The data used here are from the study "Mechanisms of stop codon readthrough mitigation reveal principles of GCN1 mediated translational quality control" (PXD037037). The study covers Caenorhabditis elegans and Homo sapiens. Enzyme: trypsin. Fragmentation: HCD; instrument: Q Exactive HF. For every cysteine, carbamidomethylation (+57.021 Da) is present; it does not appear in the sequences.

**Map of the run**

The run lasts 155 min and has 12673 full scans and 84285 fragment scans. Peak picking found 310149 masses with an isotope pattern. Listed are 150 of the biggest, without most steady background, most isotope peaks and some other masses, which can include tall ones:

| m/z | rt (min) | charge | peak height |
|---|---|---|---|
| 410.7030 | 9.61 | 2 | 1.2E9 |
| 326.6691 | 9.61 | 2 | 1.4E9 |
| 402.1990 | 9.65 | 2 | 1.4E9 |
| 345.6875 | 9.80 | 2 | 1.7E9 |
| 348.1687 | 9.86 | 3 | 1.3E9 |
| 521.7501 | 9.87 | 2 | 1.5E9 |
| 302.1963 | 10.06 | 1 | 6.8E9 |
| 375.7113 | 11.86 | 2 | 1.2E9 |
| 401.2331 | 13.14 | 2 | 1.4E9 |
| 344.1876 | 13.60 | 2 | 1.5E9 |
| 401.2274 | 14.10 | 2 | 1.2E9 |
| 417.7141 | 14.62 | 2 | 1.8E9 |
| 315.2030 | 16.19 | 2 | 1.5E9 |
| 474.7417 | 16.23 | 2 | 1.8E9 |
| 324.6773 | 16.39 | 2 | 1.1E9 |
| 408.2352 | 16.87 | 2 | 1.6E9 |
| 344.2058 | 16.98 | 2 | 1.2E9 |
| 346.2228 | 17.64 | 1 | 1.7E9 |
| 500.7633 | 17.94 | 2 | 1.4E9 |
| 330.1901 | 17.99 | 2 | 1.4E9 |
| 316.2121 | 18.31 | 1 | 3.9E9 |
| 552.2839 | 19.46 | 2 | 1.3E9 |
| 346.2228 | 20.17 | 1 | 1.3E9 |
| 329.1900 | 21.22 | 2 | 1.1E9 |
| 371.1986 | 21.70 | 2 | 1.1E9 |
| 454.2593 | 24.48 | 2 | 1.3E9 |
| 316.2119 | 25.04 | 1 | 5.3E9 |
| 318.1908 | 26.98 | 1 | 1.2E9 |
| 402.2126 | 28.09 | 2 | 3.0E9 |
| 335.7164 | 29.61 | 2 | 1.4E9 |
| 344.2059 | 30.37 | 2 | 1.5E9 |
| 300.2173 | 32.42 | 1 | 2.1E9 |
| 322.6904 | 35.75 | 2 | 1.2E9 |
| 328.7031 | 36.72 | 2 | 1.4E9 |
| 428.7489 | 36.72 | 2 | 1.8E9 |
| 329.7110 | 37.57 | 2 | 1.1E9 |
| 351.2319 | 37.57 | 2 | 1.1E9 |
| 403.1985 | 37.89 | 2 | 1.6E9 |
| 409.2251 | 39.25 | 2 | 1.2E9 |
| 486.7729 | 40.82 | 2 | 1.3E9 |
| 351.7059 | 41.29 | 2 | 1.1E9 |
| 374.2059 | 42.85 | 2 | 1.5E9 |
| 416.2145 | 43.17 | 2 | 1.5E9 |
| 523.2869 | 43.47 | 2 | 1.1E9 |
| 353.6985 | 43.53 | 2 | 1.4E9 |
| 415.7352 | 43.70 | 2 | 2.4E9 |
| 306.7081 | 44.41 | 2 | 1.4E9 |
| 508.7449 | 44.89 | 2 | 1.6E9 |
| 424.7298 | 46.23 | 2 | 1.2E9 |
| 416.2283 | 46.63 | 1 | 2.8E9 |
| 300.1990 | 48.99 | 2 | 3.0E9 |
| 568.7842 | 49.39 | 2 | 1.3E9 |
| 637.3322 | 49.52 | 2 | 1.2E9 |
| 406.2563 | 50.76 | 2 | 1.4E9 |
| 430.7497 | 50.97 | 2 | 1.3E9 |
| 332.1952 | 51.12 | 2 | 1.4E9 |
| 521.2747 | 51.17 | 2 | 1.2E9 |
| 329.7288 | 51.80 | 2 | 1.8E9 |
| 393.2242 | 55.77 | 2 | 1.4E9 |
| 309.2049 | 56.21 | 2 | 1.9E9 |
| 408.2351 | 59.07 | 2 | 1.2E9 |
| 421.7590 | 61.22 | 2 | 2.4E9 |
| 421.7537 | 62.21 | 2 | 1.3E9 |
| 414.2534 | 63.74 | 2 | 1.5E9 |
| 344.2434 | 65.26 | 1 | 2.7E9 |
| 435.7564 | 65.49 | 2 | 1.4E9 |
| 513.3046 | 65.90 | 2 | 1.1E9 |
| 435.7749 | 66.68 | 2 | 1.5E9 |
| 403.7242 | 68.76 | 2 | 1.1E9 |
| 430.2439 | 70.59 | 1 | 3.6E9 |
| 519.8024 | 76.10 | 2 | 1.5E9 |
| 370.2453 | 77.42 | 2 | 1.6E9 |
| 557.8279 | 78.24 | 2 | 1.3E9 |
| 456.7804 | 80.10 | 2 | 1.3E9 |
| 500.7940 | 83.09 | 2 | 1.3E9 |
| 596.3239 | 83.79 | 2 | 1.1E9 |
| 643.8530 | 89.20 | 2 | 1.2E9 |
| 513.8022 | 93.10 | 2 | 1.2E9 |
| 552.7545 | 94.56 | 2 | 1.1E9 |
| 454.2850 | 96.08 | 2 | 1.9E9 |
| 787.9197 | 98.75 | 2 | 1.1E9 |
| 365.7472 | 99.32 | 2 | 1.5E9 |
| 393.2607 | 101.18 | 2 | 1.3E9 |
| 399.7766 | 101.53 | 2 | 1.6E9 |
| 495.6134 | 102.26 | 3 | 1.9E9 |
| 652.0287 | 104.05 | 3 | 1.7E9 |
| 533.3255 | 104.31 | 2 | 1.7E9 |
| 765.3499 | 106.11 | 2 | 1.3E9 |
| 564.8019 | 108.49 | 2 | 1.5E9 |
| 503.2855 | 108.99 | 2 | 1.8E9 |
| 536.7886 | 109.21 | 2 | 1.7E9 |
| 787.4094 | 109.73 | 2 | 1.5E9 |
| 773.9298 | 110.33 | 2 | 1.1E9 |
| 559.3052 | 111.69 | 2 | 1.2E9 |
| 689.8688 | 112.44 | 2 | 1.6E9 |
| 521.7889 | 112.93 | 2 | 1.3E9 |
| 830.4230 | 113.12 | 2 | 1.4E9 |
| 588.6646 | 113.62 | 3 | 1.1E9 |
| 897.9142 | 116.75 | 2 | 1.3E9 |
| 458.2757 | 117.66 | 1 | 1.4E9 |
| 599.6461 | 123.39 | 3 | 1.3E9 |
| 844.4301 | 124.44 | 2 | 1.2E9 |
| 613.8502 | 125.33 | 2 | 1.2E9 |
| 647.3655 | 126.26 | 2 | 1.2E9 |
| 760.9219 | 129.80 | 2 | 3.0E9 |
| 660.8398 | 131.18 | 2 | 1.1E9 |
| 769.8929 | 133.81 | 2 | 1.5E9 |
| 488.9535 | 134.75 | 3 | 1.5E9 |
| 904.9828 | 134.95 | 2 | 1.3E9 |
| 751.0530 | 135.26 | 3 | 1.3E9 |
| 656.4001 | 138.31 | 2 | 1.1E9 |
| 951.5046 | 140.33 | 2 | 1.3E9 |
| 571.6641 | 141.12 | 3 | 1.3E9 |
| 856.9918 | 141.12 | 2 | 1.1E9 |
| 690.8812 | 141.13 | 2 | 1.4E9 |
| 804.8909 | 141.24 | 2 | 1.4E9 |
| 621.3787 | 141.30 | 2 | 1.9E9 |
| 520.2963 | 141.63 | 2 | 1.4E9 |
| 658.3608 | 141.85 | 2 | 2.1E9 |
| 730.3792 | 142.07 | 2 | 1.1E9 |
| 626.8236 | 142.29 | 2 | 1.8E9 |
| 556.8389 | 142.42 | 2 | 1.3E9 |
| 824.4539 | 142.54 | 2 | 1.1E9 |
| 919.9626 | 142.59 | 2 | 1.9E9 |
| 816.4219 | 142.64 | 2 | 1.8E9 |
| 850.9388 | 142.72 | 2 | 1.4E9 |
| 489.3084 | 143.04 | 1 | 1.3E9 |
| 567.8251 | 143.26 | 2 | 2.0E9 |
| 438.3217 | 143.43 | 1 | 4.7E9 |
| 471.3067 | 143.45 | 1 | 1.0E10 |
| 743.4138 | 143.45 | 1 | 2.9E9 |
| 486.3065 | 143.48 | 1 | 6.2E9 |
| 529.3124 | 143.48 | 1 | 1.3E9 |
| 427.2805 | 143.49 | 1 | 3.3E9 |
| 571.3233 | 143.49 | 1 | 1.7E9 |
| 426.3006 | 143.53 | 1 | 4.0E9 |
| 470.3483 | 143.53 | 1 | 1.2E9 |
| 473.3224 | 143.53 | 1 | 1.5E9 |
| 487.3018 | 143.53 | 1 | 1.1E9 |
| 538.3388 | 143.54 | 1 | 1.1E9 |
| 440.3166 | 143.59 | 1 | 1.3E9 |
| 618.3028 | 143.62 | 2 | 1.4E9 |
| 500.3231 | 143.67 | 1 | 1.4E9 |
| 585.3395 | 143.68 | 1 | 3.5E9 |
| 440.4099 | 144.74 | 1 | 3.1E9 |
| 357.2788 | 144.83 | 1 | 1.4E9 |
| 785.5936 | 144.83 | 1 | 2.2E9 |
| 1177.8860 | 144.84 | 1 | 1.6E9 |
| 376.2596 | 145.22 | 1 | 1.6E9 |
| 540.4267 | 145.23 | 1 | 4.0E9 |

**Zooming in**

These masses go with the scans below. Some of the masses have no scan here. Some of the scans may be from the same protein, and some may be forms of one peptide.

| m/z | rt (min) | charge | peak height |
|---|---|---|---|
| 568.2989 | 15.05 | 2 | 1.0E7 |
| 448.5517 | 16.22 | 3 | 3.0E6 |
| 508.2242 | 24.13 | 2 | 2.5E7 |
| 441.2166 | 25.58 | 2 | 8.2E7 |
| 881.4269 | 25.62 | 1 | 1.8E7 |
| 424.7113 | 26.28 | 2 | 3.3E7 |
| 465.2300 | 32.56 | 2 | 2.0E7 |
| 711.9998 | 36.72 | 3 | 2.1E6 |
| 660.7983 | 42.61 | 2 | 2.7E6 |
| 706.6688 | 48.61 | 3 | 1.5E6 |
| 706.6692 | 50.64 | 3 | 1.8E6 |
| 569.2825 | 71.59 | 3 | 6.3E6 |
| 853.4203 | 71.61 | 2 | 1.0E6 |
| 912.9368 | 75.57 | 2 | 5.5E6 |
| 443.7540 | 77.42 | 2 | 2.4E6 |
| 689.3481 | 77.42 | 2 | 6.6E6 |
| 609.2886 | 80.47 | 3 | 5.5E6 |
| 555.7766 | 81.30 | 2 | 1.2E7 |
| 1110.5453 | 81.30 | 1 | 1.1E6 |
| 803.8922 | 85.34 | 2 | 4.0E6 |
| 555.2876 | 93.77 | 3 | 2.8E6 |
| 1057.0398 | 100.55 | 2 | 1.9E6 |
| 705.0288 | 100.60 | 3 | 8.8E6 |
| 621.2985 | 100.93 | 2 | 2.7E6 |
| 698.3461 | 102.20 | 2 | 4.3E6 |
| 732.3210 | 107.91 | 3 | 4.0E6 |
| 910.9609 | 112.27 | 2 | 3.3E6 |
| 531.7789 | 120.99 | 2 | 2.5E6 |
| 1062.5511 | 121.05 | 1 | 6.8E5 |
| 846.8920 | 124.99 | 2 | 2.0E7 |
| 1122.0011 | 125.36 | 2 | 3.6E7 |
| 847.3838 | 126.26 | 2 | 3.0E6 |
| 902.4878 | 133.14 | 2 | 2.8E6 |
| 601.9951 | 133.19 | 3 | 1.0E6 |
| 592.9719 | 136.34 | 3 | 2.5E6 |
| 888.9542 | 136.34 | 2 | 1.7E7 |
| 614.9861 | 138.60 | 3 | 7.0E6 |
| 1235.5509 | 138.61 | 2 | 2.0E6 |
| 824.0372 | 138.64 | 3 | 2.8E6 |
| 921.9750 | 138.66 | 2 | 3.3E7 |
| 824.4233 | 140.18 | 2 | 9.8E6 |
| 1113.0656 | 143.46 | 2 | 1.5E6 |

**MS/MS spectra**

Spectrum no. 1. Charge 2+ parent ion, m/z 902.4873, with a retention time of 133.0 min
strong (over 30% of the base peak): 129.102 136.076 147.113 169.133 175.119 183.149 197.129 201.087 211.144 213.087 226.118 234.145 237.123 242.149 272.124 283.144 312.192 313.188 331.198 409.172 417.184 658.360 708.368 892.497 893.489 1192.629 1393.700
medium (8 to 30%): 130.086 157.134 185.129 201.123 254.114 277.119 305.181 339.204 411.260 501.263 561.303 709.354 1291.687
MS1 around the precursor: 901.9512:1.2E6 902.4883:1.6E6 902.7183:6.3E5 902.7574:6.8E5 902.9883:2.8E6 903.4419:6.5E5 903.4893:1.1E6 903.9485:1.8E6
Peak labels: 147.113 (y1) | 234.145 (y2) | 331.198 (y3) | 709.354 (y6) | 1393.700 (y12) | 197.129 (b2) | 411.260 (b4) | 129.102 (y1-H2O) | 130.086 (y1-NH3) | 313.188 (y3-H2O) | 169.133 (a2) | 312.192 (internal PIT) | 136.076 (immonium Y)
Call: VPITPFQQALSYQPSK, probability 90%

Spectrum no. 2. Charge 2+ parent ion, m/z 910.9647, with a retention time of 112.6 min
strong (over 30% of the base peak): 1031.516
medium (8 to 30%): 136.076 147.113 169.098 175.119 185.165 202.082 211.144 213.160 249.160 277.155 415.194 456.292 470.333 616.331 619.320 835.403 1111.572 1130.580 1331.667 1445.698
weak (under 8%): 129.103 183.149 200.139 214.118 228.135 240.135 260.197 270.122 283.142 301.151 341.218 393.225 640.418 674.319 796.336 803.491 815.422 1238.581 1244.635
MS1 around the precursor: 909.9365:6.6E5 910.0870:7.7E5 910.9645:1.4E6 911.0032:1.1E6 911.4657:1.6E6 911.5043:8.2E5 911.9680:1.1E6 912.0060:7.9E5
Peak labels: 175.119 (y1) | 393.225 (y3) | 619.320 (y5) | 835.403 (y7) | 1031.516 (y9) | 1130.580 (y10) | 1244.635 (y11) | 1331.667 (y12) | 1445.698 (y13) | 277.155 (b2) | 674.319 (b6-NH3) | 249.160 (a2) | 202.082 (internal NS) | 214.118 (internal VN) | 283.142 (internal VNS-H2O) | 301.151 (internal VNS) | 415.194 (internal VNSN) | 136.076 (immonium Y)
Call: LYVNSNVPVSEPEFAR, probability 99%

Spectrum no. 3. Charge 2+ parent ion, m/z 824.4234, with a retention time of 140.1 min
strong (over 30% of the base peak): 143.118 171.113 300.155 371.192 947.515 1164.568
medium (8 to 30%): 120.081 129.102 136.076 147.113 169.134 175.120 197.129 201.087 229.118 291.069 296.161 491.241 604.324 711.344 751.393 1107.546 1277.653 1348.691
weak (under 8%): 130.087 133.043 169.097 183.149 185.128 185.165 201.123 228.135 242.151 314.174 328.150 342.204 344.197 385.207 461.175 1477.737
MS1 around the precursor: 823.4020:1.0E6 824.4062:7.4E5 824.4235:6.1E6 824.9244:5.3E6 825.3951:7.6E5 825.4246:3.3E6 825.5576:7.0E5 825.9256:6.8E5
Peak labels: 175.120 (y1) | 491.241 (y5) | 604.324 (y6) | 751.393 (y7) | 947.515 (y9) | 1107.546 (y10) | 1164.568 (y11) | 1277.653 (y12) | 1348.691 (y13) | 1477.737 (y14) | 171.113 (b2) | 300.155 (b3) | 371.192 (b4) | 143.118 (a2) | 169.134 (internal PV-CO) | 185.128 (internal AL) | 197.129 (internal PV) | 201.087 (internal EA) | 201.123 (internal VE-CO) | 228.135 (internal LGG) | 229.118 (internal VE) | 242.151 (internal ALG) | 296.161 (internal EAL-H2O) | 314.174 (internal EAL) | 344.197 (internal PVF) | 120.081 (immonium F) | 133.043 (immonium C(cam))
Call: AVEALGCPVFLGGMAR, probability 99%

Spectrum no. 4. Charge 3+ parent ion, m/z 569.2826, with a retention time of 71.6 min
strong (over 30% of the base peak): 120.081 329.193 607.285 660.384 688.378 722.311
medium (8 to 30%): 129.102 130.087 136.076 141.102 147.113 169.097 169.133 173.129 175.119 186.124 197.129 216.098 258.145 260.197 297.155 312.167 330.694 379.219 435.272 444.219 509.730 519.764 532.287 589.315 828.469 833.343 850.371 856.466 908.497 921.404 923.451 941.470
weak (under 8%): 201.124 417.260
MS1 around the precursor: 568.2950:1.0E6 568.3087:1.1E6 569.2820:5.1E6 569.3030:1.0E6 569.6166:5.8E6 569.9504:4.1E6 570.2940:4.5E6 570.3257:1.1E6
Peak labels: 175.119 (y1) | 329.193 (y3) | 444.219 (y4) | 607.285 (y5) | 722.311 (y6) | 850.371 (y7) | 921.404 (y8) | 509.730 (y9++) | 417.260 (b3) | 532.287 (b4) | 589.315 (b5) | 688.378 (b6) | 856.466 (b8) | 312.167 (y3-NH3) | 833.343 (y7-NH3) | 660.384 (a6) | 828.469 (a8) | 141.102 (internal PA-CO) | 169.097 (internal PA) | 169.133 (internal VP-CO) | 197.129 (internal VP) | 297.155 (internal PAQ) | 120.081 (immonium F) | 136.076 (immonium Y)
Call: IFRN[Deamidated]GVPAQDYDGPR, probability 98%

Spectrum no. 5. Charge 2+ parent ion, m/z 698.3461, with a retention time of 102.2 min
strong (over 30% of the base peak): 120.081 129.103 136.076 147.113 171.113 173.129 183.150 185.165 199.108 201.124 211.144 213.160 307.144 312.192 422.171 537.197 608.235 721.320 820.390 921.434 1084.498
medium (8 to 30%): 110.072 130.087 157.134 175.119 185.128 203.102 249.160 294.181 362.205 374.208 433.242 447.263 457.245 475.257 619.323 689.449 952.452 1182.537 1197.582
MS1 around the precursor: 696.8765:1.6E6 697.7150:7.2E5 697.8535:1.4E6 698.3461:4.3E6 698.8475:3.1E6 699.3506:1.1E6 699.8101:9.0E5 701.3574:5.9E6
Peak labels: 147.113 (y1) | 307.144 (y2) | 422.171 (y3) | 537.197 (y4) | 608.235 (y5) | 721.320 (y6) | 820.390 (y7) | 921.434 (y8) | 1084.498 (y9) | 1197.582 (y10) | 199.108 (b2) | 312.192 (b3) | 475.257 (b4) | 129.103 (y1-H2O) | 130.087 (y1-NH3) | 294.181 (b3-H2O) | 457.245 (b4-H2O) | 171.113 (a2) | 447.263 (a4) | 157.134 (internal LA-CO) | 173.129 (internal TV-CO) | 183.150 (internal PL-CO) | 185.128 (internal LA) | 201.124 (internal TV) | 211.144 (internal PL) | 374.208 (internal PLY) | 136.076 (immonium Y)
Call: TPLYTVLADDCK, probability 99%
Probable co-eluting peptide: IVTEGFEWANTK, 2+, precursor 697.85. Ions: 213.160 (b2) | 362.205 (y3) | 433.242 (y4) | 619.323 (y5) | 952.452 (y8) | 1182.537 (y10)

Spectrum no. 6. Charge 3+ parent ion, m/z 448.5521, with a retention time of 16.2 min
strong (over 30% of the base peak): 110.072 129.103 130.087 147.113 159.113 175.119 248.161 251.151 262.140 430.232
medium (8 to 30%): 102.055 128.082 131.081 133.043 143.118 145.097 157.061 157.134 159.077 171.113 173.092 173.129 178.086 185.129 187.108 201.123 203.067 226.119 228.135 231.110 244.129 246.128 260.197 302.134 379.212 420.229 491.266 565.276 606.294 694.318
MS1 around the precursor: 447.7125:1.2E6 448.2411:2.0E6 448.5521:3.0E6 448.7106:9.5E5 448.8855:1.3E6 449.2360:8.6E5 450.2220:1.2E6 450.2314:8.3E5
Peak labels: 147.113 (y1) | 260.197 (y2) | 420.229 (y3) | 491.266 (y4) | 606.294 (y5) | 251.151 (b2) | 379.212 (b3) | 129.103 (y1-H2O) | 130.087 (y1-NH3) | 110.072 (immonium H) | 133.043 (immonium C(cam))
Call: LHQSTGNDACIK, probability 99%

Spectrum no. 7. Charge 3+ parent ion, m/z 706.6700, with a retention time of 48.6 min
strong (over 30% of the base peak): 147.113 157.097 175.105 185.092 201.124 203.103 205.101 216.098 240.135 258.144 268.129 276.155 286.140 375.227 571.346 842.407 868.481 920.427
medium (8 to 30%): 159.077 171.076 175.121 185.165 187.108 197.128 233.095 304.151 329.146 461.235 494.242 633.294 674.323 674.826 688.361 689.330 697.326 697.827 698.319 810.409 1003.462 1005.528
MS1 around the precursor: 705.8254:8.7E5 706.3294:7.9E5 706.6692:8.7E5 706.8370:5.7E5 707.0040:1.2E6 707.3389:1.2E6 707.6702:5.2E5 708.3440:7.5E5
Peak labels: 147.113 (y1) | 276.155 (y2) | 375.227 (y3) | 571.346 (y5) | 868.481 (y8) | 1005.528 (y9) | 842.407 (y16++) | 203.103 (b2) | 304.151 (b3) | 258.144 (y2-H2O) | 810.409 (y16-CH4SO++) | 185.092 (b2-H2O) | 286.140 (b3-H2O) | 175.105 (a2) | 197.128 (internal PV) | 205.101 (internal TM-CO) | 233.095 (internal TM)
Call: TTTMGSTTANM[Oxidation]HPAEPVVEK, probability 90%

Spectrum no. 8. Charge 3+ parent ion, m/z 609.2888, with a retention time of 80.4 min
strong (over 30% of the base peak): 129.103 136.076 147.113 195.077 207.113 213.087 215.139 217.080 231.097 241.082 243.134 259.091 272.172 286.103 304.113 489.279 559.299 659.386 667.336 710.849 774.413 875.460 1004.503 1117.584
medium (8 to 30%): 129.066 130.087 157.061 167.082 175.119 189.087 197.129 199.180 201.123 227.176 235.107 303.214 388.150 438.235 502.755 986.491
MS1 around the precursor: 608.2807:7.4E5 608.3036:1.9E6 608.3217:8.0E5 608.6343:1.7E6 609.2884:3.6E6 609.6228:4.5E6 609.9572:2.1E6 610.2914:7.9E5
Peak labels: 147.113 (y1) | 303.214 (y2) | 489.279 (y4) | 659.386 (y6) | 774.413 (y7) | 875.460 (y8) | 438.235 (y8++) | 1004.503 (y9) | 502.755 (y9++) | 1117.584 (y10) | 559.299 (y10++) | 667.336 (y12++) | 710.849 (y13++) | 259.091 (b2) | 129.103 (y1-H2O) | 130.087 (y1-NH3) | 986.491 (y9-H2O) | 241.082 (b2-H2O) | 388.150 (b3-H2O) | 231.097 (a2) | 207.113 (internal FS-CO) | 215.139 (internal EI-CO) | 235.107 (internal FS) | 243.134 (internal EI) | 286.103 (internal SSE-H2O) | 304.113 (internal SSE)
Call: EEFSSEIETN[Deamidated]GLGERK, probability 99%

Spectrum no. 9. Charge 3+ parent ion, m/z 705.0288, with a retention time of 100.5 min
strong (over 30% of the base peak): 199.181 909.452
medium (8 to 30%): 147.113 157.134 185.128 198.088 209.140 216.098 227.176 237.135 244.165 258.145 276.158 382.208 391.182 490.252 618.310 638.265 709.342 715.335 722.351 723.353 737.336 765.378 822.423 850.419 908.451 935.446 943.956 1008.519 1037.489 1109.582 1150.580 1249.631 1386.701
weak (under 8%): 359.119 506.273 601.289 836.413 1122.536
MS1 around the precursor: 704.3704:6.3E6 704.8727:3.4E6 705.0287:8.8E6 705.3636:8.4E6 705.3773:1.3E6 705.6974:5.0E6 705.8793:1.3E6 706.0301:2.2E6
Peak labels: 147.113 (y1) | 276.158 (y2) | 391.182 (y3) | 490.252 (y4) | 618.310 (y5) | 765.378 (y6) | 836.413 (y7) | 1037.489 (y9) | 1150.580 (y10) | 1249.631 (y11) | 1386.701 (y12) | 943.956 (y18++) | 227.176 (b2) | 258.145 (y2-H2O) | 601.289 (y5-NH3) | 935.446 (y18-NH3++) | 199.181 (a2) | 209.140 (internal HV-CO) | 237.135 (internal HV)
Call: LLGSGNGQHVLSNAFQVDEK, probability 99%

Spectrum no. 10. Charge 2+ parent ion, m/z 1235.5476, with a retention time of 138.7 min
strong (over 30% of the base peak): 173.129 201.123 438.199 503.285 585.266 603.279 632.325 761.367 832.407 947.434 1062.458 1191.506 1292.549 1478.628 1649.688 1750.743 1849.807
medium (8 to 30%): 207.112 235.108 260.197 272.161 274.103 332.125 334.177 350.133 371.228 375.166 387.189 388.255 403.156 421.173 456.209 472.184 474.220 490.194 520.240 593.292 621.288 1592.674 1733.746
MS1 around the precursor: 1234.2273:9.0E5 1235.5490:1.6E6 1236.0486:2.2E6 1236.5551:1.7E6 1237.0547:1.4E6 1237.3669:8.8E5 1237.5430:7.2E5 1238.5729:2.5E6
Peak labels: 260.197 (y2) | 388.255 (y3) | 503.285 (y4) | 632.325 (y5) | 761.367 (y6) | 832.407 (y7) | 947.434 (y8) | 1062.458 (y9) | 1191.506 (y10) | 1292.549 (y11) | 1478.628 (y12) | 1592.674 (y13) | 1649.688 (y14) | 1750.743 (y15) | 1849.807 (y16) | 201.123 (b2) | 272.161 (b3) | 387.189 (b4) | 474.220 (b5) | 621.288 (b6) | 371.228 (y3-NH3) | 456.209 (b5-H2O) | 603.279 (b6-H2O) | 173.129 (a2) | 593.292 (a6) | 207.112 (internal SF-CO) | 235.108 (internal SF) | 274.103 (internal ADS) | 332.125 (internal DSF-H2O) | 334.177 (internal SFV) | 350.133 (internal DSF) | 421.173 (internal ADSF)
Call: SIADSFVTGNWTEDDAEEDQLK, probability 99%

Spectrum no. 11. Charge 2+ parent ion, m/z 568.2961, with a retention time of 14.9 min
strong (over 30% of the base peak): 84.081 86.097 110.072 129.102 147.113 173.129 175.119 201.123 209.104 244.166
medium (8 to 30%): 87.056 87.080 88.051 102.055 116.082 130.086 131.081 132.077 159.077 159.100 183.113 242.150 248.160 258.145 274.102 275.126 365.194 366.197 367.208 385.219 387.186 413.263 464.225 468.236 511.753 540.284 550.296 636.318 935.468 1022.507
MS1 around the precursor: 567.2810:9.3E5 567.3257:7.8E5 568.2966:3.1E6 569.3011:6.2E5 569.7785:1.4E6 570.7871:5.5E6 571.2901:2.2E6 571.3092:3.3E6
Peak labels: 147.113 (y1) | 248.160 (y2) | 385.219 (y3) | 636.318 (y5) | 935.468 (y8) | 468.236 (y8++) | 1022.507 (y9) | 511.753 (y9++) | 201.123 (b2) | 387.186 (b4) | 129.102 (y1-H2O) | 130.086 (y1-NH3) | 367.208 (y3-H2O) | 366.197 (y6-H2O++) | 183.113 (b2-H2O) | 173.129 (a2) | 244.166 (a3) | 131.081 (internal SA-CO) | 159.077 (internal SA) | 274.102 (internal SAD) | 275.126 (internal HH) | 365.194 (internal INH) | 84.081 (immonium K-NH3) | 86.097 (immonium L/I) | 87.056 (immonium N) | 110.072 (immonium H)
Call: LSADINHHTK, probability 99%

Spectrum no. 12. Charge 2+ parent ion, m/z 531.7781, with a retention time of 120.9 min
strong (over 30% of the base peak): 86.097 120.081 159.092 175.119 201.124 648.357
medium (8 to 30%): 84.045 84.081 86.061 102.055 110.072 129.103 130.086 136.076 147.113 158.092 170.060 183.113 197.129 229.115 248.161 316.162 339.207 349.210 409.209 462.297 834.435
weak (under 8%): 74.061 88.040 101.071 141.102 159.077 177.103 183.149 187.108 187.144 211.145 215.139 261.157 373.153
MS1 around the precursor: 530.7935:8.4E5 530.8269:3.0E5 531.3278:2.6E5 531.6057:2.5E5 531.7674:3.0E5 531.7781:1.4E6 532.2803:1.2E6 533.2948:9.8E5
Peak labels: 147.113 (y1) | 248.161 (y2) | 349.210 (y3) | 462.297 (y4) | 648.357 (y6) | 834.435 (y7) | 229.115 (b2) | 129.103 (y1-H2O) | 130.086 (y1-NH3) | 409.209 (y7-NH3++) | 88.040 (a1) | 201.124 (a2) | 187.144 (internal LT-CO) | 197.129 (internal LT-H2O) | 215.139 (internal LT) | 373.153 (internal WGE) | 74.061 (immonium T) | 84.045 (immonium E-H2O) | 84.081 (immonium K-NH3) | 86.097 (immonium L/I) | 102.055 (immonium E) | 159.092 (immonium W)
Call: DLWGELTTK, probability 99%

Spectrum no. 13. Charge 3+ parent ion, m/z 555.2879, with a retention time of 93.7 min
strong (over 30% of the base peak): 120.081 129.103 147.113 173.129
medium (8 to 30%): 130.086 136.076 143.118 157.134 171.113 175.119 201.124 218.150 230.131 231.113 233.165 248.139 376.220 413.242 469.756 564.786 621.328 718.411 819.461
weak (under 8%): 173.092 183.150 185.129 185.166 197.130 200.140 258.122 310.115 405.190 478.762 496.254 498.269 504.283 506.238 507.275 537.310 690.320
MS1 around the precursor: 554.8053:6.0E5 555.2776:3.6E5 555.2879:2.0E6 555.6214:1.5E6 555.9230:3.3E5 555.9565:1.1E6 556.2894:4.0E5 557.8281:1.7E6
Peak labels: 147.113 (y1) | 218.150 (y2) | 376.220 (y4) | 504.283 (y5) | 718.411 (y7) | 819.461 (y8) | 478.762 (y9++) | 507.275 (y10++) | 564.786 (y11++) | 621.328 (y12++) | 129.103 (y1-H2O) | 130.086 (y1-NH3) | 200.140 (y2-H2O) | 201.124 (y2-NH3) | 469.756 (y9-H2O++) | 498.269 (y10-H2O++) | 258.122 (b2-H2O) | 405.190 (b3-H2O) | 690.320 (b6-H2O) | 248.139 (a2) | 173.092 (internal TA) | 310.115 (internal N[Deamidated]GH) | 120.081 (immonium F)
Call: QFFLN[Deamidated]GHTTLQGTAK, probability 99%

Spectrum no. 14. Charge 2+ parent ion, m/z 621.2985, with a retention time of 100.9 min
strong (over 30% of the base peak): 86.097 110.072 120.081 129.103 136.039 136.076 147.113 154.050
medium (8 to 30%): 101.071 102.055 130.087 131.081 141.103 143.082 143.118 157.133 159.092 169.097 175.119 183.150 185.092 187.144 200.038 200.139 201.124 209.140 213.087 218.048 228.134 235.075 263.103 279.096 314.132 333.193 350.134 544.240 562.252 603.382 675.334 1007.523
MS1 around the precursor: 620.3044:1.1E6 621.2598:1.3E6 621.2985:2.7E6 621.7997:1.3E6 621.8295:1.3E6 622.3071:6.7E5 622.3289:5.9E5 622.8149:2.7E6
Peak labels: 147.113 (y1) | 333.193 (y2) | 1007.523 (y8) | 235.075 (b2) | 129.103 (y1-H2O) | 130.087 (y1-NH3) | 314.132 (internal PDT) | 562.252 (internal PDTTF) | 675.334 (internal PDTTFI) | 86.097 (immonium L/I) | 120.081 (immonium F) | 159.092 (immonium W)
Call: SM[Oxidation]PDTTFIWK, probability 90%

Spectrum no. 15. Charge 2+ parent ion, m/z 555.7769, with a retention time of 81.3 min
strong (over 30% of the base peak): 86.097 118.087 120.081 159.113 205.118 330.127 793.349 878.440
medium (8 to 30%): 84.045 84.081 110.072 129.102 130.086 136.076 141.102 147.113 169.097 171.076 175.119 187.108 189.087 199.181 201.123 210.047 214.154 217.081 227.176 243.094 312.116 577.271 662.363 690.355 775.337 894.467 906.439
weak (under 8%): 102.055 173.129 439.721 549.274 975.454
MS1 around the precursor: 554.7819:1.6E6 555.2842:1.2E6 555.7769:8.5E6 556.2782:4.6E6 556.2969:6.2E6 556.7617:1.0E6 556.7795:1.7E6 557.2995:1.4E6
Peak labels: 118.087 (y1) | 205.118 (y2) | 894.467 (y8) | 217.081 (b2) | 793.349 (b7) | 906.439 (b8) | 187.108 (y2-H2O) | 775.337 (b7-H2O) | 975.454 (b9-H2O) | 189.087 (a2) | 878.440 (a8) | 173.129 (internal SI-CO) | 201.123 (internal SI) | 84.045 (immonium E-H2O) | 86.097 (immonium L/I) | 102.055 (immonium E) | 120.081 (immonium F)
Call: TDFREGSISV, probability 90%

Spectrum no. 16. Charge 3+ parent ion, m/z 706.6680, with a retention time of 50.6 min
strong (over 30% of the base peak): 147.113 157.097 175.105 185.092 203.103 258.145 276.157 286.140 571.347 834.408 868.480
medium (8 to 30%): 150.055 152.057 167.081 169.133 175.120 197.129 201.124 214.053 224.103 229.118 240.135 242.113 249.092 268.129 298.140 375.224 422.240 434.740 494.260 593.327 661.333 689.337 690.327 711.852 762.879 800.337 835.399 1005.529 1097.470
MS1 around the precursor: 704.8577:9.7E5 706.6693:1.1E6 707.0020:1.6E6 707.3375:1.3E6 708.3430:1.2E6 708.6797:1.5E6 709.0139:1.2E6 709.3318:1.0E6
The same precursor as scan 7, but 2 min later. A modification may sit on another residue here, which would move the fragments between the two sites. The peaks in common include scan 7's b2, y1, y2, y3, y5, y8 and y9.
Peak labels: 147.113 (y1) | 276.157 (y2) | 375.224 (y3) | 571.347 (y5) | 868.480 (y8) | 434.740 (y8++) | 1005.529 (y9) | 661.333 (y12++) | 711.852 (y13++) | 834.408 (y16++) | 203.103 (b2) | 258.145 (y2-H2O) | 185.092 (b2-H2O) | 286.140 (b3-H2O) | 175.105 (a2) | 169.133 (internal PV-CO) | 197.129 (internal PV) | 201.124 (internal VE-CO) | 229.118 (internal VE) | 249.092 (internal TM[Oxidation]) | 298.140 (internal PAE) | 494.260 (internal PAEPV) | 593.327 (internal PAEPVV)
Call: TTTM[Oxidation]GSTTANMHPAEPVVEK, probability 99%

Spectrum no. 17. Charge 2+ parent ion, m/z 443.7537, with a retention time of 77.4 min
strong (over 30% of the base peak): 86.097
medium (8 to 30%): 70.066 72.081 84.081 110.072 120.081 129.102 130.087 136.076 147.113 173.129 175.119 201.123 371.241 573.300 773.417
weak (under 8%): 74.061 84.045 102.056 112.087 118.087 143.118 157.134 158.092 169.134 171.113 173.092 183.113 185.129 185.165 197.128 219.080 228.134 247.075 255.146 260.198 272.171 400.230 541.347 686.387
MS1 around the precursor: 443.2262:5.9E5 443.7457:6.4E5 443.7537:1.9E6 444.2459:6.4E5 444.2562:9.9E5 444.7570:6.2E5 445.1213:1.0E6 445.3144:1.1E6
Peak labels: 175.119 (y1) | 272.171 (y2) | 371.241 (y3) | 573.300 (y5) | 686.387 (y6) | 773.417 (y7) | 201.123 (b2) | 158.092 (y1-NH3) | 255.146 (y2-NH3) | 183.113 (b2-H2O) | 173.129 (a2) | 169.134 (internal VP-CO) | 197.128 (internal VP) | 70.066 (immonium P) | 72.081 (immonium V) | 86.097 (immonium L/I) | 112.087 (immonium R-NH3)
Call: ISLSDVPR, probability 99%

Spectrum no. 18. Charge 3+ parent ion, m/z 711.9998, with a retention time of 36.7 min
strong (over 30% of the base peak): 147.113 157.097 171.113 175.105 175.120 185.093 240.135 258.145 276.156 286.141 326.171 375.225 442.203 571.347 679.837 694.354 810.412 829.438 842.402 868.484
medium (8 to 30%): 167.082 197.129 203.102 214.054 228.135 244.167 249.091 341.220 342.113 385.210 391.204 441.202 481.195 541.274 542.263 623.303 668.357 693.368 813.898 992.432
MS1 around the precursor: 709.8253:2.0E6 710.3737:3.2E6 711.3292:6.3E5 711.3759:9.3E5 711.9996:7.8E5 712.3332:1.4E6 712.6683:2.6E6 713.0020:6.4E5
Relative to scan 7, this peptide measures about 15.99 Da heavier. Shared peaks include scan 7's b2, y1, y2, y3, y5, y8 and y16++.
Peak labels: 147.113 (y1) | 276.156 (y2) | 375.225 (y3) | 571.347 (y5) | 868.484 (y8) | 813.898 (y15++) | 842.402 (y16++) | 203.102 (b2) | 258.145 (y2-H2O) | 810.412 (y16-CH4SO++) | 185.093 (b2-H2O) | 286.141 (b3-H2O) | 175.105 (a2) | 197.129 (internal PV) | 249.091 (internal TM[Oxidation]) | 326.171 (internal EPV)
Call: TTTM[Oxidation]GSTTANM[Oxidation]HPAEPVVEK, probability 90%

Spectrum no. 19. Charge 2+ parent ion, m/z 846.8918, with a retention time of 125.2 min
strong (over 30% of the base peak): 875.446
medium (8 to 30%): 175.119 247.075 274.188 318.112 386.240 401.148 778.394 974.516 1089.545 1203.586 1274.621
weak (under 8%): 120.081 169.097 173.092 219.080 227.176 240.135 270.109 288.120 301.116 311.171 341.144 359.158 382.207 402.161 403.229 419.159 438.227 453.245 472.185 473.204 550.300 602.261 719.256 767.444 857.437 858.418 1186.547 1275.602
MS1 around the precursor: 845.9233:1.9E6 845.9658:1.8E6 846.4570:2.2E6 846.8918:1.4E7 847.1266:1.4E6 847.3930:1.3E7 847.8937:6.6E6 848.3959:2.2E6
Peak labels: 175.119 (y1) | 274.188 (y2) | 403.229 (y3) | 550.300 (y4) | 778.394 (y6) | 875.446 (y7) | 438.227 (y7++) | 974.516 (y8) | 1089.545 (y9) | 1203.586 (y10) | 1274.621 (y11) | 247.075 (b2) | 318.112 (b3) | 419.159 (b4) | 857.437 (y7-H2O) | 858.418 (y7-NH3) | 401.148 (b4-H2O) | 472.185 (b5-H2O) | 219.080 (a2) | 173.092 (internal AT) | 270.109 (internal DAT-H2O) | 288.120 (internal DAT) | 301.116 (internal AND) | 359.158 (internal DATA) | 402.161 (internal TAND) | 120.081 (immonium F)
Call: MDATANDVPPMFEVR, probability 99%

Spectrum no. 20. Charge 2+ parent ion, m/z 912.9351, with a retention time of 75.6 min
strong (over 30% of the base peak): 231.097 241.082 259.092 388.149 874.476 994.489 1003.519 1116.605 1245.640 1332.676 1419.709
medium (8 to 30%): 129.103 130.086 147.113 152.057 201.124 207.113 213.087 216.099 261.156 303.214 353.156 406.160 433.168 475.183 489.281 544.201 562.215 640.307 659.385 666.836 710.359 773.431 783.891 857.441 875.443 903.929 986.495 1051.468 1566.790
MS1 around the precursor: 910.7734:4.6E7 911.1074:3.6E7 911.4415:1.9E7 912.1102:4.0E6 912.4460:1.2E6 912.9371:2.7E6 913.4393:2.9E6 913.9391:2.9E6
Compared with scan 8, the neutral mass is about 0.99 Da lighter. The peaks in common include that scan's b2, y1, y2, y4 and y6. Shifted by that mass, divided by the ion's charge: scan 8's y7 to 773.431, y8 to 874.476, y9 to 1003.519, y10 to 1116.605, y12++ to 666.836.
Peak labels: 147.113 (y1) | 303.214 (y2) | 489.281 (y4) | 659.385 (y6) | 773.431 (y7) | 874.476 (y8) | 1003.519 (y9) | 1116.605 (y10) | 1245.640 (y11) | 1332.676 (y12) | 666.836 (y12++) | 1419.709 (y13) | 710.359 (y13++) | 1566.790 (y14) | 783.891 (y14++) | 259.092 (b2) | 406.160 (b3) | 129.103 (y1-H2O) | 130.086 (y1-NH3) | 857.441 (y8-NH3) | 986.495 (y9-NH3) | 241.082 (b2-H2O) | 388.149 (b3-H2O) | 475.183 (b4-H2O) | 562.215 (b5-H2O) | 231.097 (a2) | 903.929 (p-H2O++) | 216.099 (internal TN)
Call: EEFSSEIETNGLGERK, probability 99%

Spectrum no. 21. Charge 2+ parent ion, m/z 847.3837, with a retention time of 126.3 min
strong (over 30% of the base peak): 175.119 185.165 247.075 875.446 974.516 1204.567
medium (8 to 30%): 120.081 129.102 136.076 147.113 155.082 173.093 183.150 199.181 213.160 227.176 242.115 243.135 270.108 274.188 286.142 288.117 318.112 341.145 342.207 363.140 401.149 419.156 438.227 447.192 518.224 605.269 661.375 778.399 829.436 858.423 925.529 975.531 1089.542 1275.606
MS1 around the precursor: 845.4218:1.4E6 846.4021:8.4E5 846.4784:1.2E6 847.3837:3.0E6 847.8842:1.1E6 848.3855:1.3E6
Against scan 19, this peptide measures about 0.98 Da heavier. Shared peaks include that scan's b4, y1, y2, y6, y7, y7++, y8 and y9. Moved by the same mass: that scan's y10 to 1204.567, y11 to 1275.606.
Peak labels: 175.119 (y1) | 274.188 (y2) | 778.399 (y6) | 875.446 (y7) | 438.227 (y7++) | 974.516 (y8) | 1089.542 (y9) | 1204.567 (y10) | 1275.606 (y11) | 247.075 (b2) | 318.112 (b3) | 419.156 (b4) | 858.423 (y7-NH3) | 401.149 (b4-H2O) | 155.082 (internal AT-H2O) | 173.093 (internal AT) | 270.108 (internal DAT-H2O) | 288.117 (internal DAT) | 120.081 (immonium F)
Call: MDATAN[Deamidated]DVPPMFEVR, probability 99%

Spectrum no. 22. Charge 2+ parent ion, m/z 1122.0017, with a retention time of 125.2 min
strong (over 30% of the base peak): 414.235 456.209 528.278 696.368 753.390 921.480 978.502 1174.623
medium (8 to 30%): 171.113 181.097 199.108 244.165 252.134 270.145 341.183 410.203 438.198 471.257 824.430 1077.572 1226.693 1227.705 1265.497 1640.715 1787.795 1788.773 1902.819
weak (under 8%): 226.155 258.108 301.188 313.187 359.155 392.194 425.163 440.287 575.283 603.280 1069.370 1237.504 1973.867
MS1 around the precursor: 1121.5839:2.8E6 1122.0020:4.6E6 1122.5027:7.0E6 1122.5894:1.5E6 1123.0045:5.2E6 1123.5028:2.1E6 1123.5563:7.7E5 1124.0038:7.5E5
Peak labels: no ion series assigned
Call: no reliable match

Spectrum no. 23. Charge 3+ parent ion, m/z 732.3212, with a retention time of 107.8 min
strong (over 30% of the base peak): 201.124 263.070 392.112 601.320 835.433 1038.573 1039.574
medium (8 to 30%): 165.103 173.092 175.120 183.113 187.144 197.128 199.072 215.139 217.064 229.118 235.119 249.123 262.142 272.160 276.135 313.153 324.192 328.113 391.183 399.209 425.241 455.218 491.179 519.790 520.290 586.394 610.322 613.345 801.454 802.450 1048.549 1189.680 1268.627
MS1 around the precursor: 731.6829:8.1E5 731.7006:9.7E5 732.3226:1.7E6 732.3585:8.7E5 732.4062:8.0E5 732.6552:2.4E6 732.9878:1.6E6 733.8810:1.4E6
Peak labels: 262.142 (y2) | 391.183 (y3) | 601.320 (y5) | 835.433 (y7) | 1048.549 (y9) | 1268.627 (y11) | 263.070 (b2) | 392.112 (b3) | 491.179 (b4) | 199.072 (b2-CH4SO) | 328.113 (b3-CH4SO) | 197.128 (internal VP) | 201.124 (internal EV-CO) | 229.118 (internal EV) | 235.119 (internal PH)
Call: M[Oxidation]DEVEFCGYNVPHPLEDK, probability 99%

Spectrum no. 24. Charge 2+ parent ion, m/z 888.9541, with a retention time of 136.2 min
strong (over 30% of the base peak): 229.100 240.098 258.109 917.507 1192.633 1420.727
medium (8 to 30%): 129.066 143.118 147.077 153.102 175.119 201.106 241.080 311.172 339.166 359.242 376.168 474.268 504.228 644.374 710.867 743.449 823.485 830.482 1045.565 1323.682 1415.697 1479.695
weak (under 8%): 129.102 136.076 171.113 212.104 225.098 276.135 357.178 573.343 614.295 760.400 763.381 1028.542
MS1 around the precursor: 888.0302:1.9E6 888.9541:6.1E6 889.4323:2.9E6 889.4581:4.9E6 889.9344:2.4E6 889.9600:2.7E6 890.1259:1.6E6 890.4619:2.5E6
Peak labels: 175.119 (y1) | 359.242 (y3) | 474.268 (y4) | 644.374 (y6) | 743.449 (y7) | 830.482 (y8) | 917.507 (y9) | 1045.565 (y10) | 1192.633 (y11) | 1323.682 (y12) | 1420.727 (y13) | 710.867 (y13++) | 760.400 (y14++) | 258.109 (b2) | 357.178 (b3) | 1028.542 (y10-NH3) | 240.098 (b2-H2O) | 241.080 (b2-NH3) | 339.166 (b3-H2O) | 143.118 (internal VA-CO) | 171.113 (internal VA) | 201.106 (internal PM-CO) | 229.100 (internal PM) | 276.135 (internal FQ) | 376.168 (internal PMF) | 504.228 (internal PMFQ)
Call: EQVPMFQSSVAVDLAR, probability 99%

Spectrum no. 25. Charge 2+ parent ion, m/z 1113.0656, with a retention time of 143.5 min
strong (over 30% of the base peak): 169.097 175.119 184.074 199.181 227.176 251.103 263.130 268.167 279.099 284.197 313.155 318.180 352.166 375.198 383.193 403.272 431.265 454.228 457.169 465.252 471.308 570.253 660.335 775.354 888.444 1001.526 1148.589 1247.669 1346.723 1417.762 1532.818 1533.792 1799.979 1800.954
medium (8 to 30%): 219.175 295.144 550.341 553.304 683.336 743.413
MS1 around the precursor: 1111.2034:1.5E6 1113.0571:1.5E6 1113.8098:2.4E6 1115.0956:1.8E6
Peak labels: 175.119 (y1) | 375.198 (y3) | 660.335 (y6) | 775.354 (y7) | 888.444 (y8) | 1001.526 (y9) | 1148.589 (y10) | 1247.669 (y11) | 1346.723 (y12) | 1417.762 (y13) | 1532.818 (y14) | 1799.979 (y17) | 279.099 (b2) | 251.103 (a2) | 268.167 (internal PAV) | 383.193 (internal PAVD) | 454.228 (internal PAVDA)
Call: DYFPAVDAVVFLIDVADAER, probability 99%

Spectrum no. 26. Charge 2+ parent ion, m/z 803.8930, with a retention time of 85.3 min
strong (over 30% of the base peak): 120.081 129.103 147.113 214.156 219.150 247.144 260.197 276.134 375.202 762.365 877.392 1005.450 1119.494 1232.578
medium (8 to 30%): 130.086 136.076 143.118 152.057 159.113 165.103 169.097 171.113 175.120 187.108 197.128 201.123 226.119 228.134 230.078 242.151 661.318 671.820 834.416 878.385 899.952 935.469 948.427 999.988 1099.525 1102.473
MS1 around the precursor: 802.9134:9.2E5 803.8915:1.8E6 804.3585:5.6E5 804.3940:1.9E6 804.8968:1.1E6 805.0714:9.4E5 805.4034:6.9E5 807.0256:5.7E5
Peak labels: 147.113 (y1) | 260.197 (y2) | 661.318 (y6) | 762.365 (y7) | 877.392 (y8) | 948.427 (y9) | 1005.450 (y10) | 1119.494 (y11) | 247.144 (b2) | 375.202 (b3) | 129.103 (y1-H2O) | 130.086 (y1-NH3) | 1102.473 (y11-NH3) | 671.820 (y13-H2O++) | 1099.525 (b11-H2O) | 219.150 (a2) | 214.156 (internal QI-CO) | 228.134 (internal IN) | 230.078 (internal ND) | 242.151 (internal QI) | 276.134 (internal FQ) | 120.081 (immonium F)
Call: VFQINGADTGNDDLK, probability 99%

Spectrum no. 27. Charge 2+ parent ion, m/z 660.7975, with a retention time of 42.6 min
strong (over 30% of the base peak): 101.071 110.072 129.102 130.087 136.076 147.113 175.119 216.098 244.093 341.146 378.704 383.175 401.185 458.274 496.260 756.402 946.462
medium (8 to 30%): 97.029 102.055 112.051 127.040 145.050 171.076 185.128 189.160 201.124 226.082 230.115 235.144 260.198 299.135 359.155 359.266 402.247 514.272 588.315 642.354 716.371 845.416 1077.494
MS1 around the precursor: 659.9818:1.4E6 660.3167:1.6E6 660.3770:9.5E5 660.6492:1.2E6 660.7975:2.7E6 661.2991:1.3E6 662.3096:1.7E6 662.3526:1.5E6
Peak labels: 175.119 (y1) | 402.247 (y3) | 588.315 (y5) | 716.371 (y6) | 845.416 (y7) | 946.462 (y8) | 1077.494 (y9) | 244.093 (b2) | 226.082 (b2-H2O) | 216.098 (a2) | 341.146 (internal TEQ-H2O) | 359.155 (internal TEQ) | 101.071 (immonium Q) | 102.055 (immonium E)
Call: NEMTEQADLNR, probability 99%

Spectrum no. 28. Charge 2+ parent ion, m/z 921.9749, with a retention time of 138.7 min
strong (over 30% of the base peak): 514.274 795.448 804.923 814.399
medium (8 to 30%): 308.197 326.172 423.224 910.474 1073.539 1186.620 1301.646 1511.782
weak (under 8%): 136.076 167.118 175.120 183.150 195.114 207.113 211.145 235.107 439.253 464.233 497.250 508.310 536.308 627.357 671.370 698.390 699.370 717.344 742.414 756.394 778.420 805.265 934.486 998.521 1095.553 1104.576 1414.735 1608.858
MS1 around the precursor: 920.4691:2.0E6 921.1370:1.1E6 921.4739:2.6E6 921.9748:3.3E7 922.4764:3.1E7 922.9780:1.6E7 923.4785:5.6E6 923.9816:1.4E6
Peak labels: 175.120 (y1) | 514.274 (y4) | 627.357 (y5) | 698.390 (y6) | 795.448 (y7) | 910.474 (y8) | 1073.539 (y9) | 1186.620 (y10) | 1301.646 (y11) | 1414.735 (y12) | 1511.782 (y13) | 756.394 (y13++) | 804.923 (y14++) | 235.107 (b2) | 497.250 (y4-NH3) | 778.420 (y7-NH3) | 207.113 (a2) | 167.118 (internal PP-CO) | 183.150 (internal PL-CO) | 195.114 (internal PP) | 211.145 (internal PL) | 308.197 (internal PPL) | 326.172 (internal PLD) | 423.224 (internal PPLD) | 439.253 (internal PLDL) | 536.308 (internal PPLDL) | 699.370 (internal PPLDLY) | 717.344 (internal PLDLYD) | 136.076 (immonium Y)
Call: YAPPLDLYDPALPQNR, probability 99%

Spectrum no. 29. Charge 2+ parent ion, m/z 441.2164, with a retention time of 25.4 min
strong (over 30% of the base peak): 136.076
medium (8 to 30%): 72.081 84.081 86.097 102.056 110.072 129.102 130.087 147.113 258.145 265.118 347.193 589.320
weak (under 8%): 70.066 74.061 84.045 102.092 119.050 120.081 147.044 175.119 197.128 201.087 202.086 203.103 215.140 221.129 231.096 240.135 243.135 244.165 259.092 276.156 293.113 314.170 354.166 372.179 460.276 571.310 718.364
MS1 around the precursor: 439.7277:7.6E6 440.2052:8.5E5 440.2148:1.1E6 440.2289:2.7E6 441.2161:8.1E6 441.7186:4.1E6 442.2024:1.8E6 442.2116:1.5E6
Peak labels: 147.113 (y1) | 276.156 (y2) | 347.193 (y3) | 460.276 (y4) | 589.320 (y5) | 718.364 (y6) | 293.113 (b2) | 129.102 (y1-H2O) | 130.087 (y1-NH3) | 258.145 (y2-H2O) | 571.310 (y5-H2O) | 265.118 (a2) | 201.087 (internal AE) | 215.140 (internal EL-CO) | 231.096 (internal EE-CO) | 243.135 (internal EL) | 259.092 (internal EE) | 314.170 (internal ELA) | 354.166 (internal EEL-H2O) | 372.179 (internal EEL) | 84.045 (immonium E-H2O) | 84.081 (immonium K-NH3) | 86.097 (immonium L/I) | 102.056 (immonium E) | 136.076 (immonium Y)
Call: YEELAEK, probability 99%

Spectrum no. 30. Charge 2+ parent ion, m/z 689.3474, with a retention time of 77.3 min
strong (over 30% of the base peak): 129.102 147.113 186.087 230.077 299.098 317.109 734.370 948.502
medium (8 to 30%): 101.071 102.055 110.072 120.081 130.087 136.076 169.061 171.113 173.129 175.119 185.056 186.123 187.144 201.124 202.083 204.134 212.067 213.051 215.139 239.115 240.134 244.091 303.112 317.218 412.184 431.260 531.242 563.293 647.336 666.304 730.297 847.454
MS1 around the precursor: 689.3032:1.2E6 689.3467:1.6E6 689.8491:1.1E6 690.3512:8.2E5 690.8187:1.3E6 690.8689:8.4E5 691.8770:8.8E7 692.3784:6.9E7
Peak labels: 147.113 (y1) | 204.134 (y2) | 317.218 (y3) | 431.260 (y4) | 647.336 (y6) | 734.370 (y7) | 847.454 (y8) | 948.502 (y9) | 230.077 (b2) | 317.109 (b3) | 531.242 (b5) | 129.102 (y1-H2O) | 130.087 (y1-NH3) | 186.123 (y2-H2O) | 212.067 (b2-H2O) | 213.051 (b2-NH3) | 299.098 (b3-H2O) | 412.184 (b4-H2O) | 202.083 (a2) | 171.113 (internal LG) | 173.129 (internal SI-CO) | 187.144 (internal IT-CO) | 201.124 (internal SI) | 215.139 (internal IT) | 244.091 (internal EN) | 102.055 (immonium E)
Call: DNSITLSSENLGK, probability 99%

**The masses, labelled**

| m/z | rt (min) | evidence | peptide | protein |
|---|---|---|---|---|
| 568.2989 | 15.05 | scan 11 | LSADINHHTK | C47E12.2 |
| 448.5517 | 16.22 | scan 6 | LHQSTGNDACIK | wago-1 |
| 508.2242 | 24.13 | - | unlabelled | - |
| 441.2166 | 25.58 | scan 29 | YEELAEK | pdi-3 |
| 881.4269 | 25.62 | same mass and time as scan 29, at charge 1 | YEELAEK | pdi-3 |
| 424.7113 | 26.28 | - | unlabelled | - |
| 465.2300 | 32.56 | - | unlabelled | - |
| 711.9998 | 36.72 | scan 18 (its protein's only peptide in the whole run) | TTTM[Oxidation]GSTTANM[Oxidation]HPAEPVVEK | Uncharacterized protein (Q21354) (rests on one peptide) |
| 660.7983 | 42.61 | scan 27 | NEMTEQADLNR | Bms1-type G domain-containing protein (Q9N306) |
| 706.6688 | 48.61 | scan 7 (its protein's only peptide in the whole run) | TTTMGSTTANM[Oxidation]HPAEPVVEK | Uncharacterized protein (Q21354) (rests on one peptide) |
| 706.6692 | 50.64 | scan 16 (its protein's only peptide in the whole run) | TTTM[Oxidation]GSTTANMHPAEPVVEK | Uncharacterized protein (Q21354) (rests on one peptide) |
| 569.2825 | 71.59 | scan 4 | IFRN[Deamidated]GVPAQDYDGPR | pdi-3 |
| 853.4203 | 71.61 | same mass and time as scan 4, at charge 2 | IFRN[Deamidated]GVPAQDYDGPR | pdi-3 |
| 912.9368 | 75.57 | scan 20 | EEFSSEIETNGLGERK | pdi-3 |
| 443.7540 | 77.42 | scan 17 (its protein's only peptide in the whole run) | ISLSDVPR | symk-1 (rests on one peptide) |
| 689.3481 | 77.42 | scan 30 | DNSITLSSENLGK | wago-1 |
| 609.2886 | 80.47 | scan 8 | EEFSSEIETN[Deamidated]GLGERK | pdi-3 |
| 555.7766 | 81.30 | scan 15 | TDFREGSISV | T26C12.1 |
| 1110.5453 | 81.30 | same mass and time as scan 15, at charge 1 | TDFREGSISV | T26C12.1 |
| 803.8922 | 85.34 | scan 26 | VFQINGADTGNDDLK | wago-1 |
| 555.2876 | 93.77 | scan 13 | QFFLN[Deamidated]GHTTLQGTAK | wago-1 |
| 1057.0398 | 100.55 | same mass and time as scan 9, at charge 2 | LLGSGNGQHVLSNAFQVDEK | T26C12.1 |
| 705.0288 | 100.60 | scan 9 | LLGSGNGQHVLSNAFQVDEK | T26C12.1 |
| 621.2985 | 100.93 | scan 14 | SM[Oxidation]PDTTFIWK | ugt-21 |
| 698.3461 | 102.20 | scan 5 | TPLYTVLADDCK | wago-1 |
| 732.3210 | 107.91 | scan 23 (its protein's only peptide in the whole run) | M[Oxidation]DEVEFCGYNVPHPLEDK | rpac-19 (rests on one peptide) |
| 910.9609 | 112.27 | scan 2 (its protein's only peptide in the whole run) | LYVNSNVPVSEPEFAR | micu-3 (rests on one peptide) |
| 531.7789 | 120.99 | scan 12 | DLWGELTTK | wago-1 |
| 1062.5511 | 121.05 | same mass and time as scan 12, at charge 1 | DLWGELTTK | wago-1 |
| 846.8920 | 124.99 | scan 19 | MDATANDVPPMFEVR | pdi-3 |
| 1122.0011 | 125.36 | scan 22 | unlabelled | - |
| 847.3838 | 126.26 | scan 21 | MDATAN[Deamidated]DVPPMFEVR | pdi-3 |
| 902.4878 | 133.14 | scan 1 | VPITPFQQALSYQPSK | rpoa-49 |
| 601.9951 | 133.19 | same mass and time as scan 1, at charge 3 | VPITPFQQALSYQPSK | rpoa-49 |
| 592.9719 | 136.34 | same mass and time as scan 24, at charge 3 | EQVPMFQSSVAVDLAR | T26C12.1 |
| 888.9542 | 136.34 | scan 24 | EQVPMFQSSVAVDLAR | T26C12.1 |
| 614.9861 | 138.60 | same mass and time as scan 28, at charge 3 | YAPPLDLYDPALPQNR | scav-3 |
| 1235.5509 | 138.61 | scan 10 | SIADSFVTGNWTEDDAEEDQLK | Bms1-type G domain-containing protein (Q9N306) |
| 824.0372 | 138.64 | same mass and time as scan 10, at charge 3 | SIADSFVTGNWTEDDAEEDQLK | Bms1-type G domain-containing protein (Q9N306) |
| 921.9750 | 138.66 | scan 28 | YAPPLDLYDPALPQNR | scav-3 |
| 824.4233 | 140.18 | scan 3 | AVEALGCPVFLGGMAR | T26C12.1 |
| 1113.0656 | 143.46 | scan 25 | DYFPAVDAVVFLIDVADAER | sar-1 |

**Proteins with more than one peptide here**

- Scans 3, 9, 15 and 24: 4 peptides of 2-hydroxyacyl-CoA lyase 2 (T26C12.1, O61856). These scans cover residues 34-53, 311-326, 564-579 and 631-640 of its 640 residues.
- Scans 4, 8, 19, 20, 21 and 29: 4 peptides of Protein disulfide-isomerase (pdi-3, G5ED07). These scans cover residues 100-114, 294-309, 402-408 and 419-433 of its 488 residues.
- Scans 5, 6, 12, 13, 26 and 30: 6 peptides of Argonaute protein wago-1 (wago-1, Q21770). These scans cover residues 38-49, 179-193, 207-219, 835-861 and 903-911 of its 945 residues.
- Scans 10 and 27: 2 peptides of Bms1-type G domain-containing protein (CELE_Y61A9LA.10, Q9N306). These scans cover residues 532-553 and 627-637 of its 1055 residues.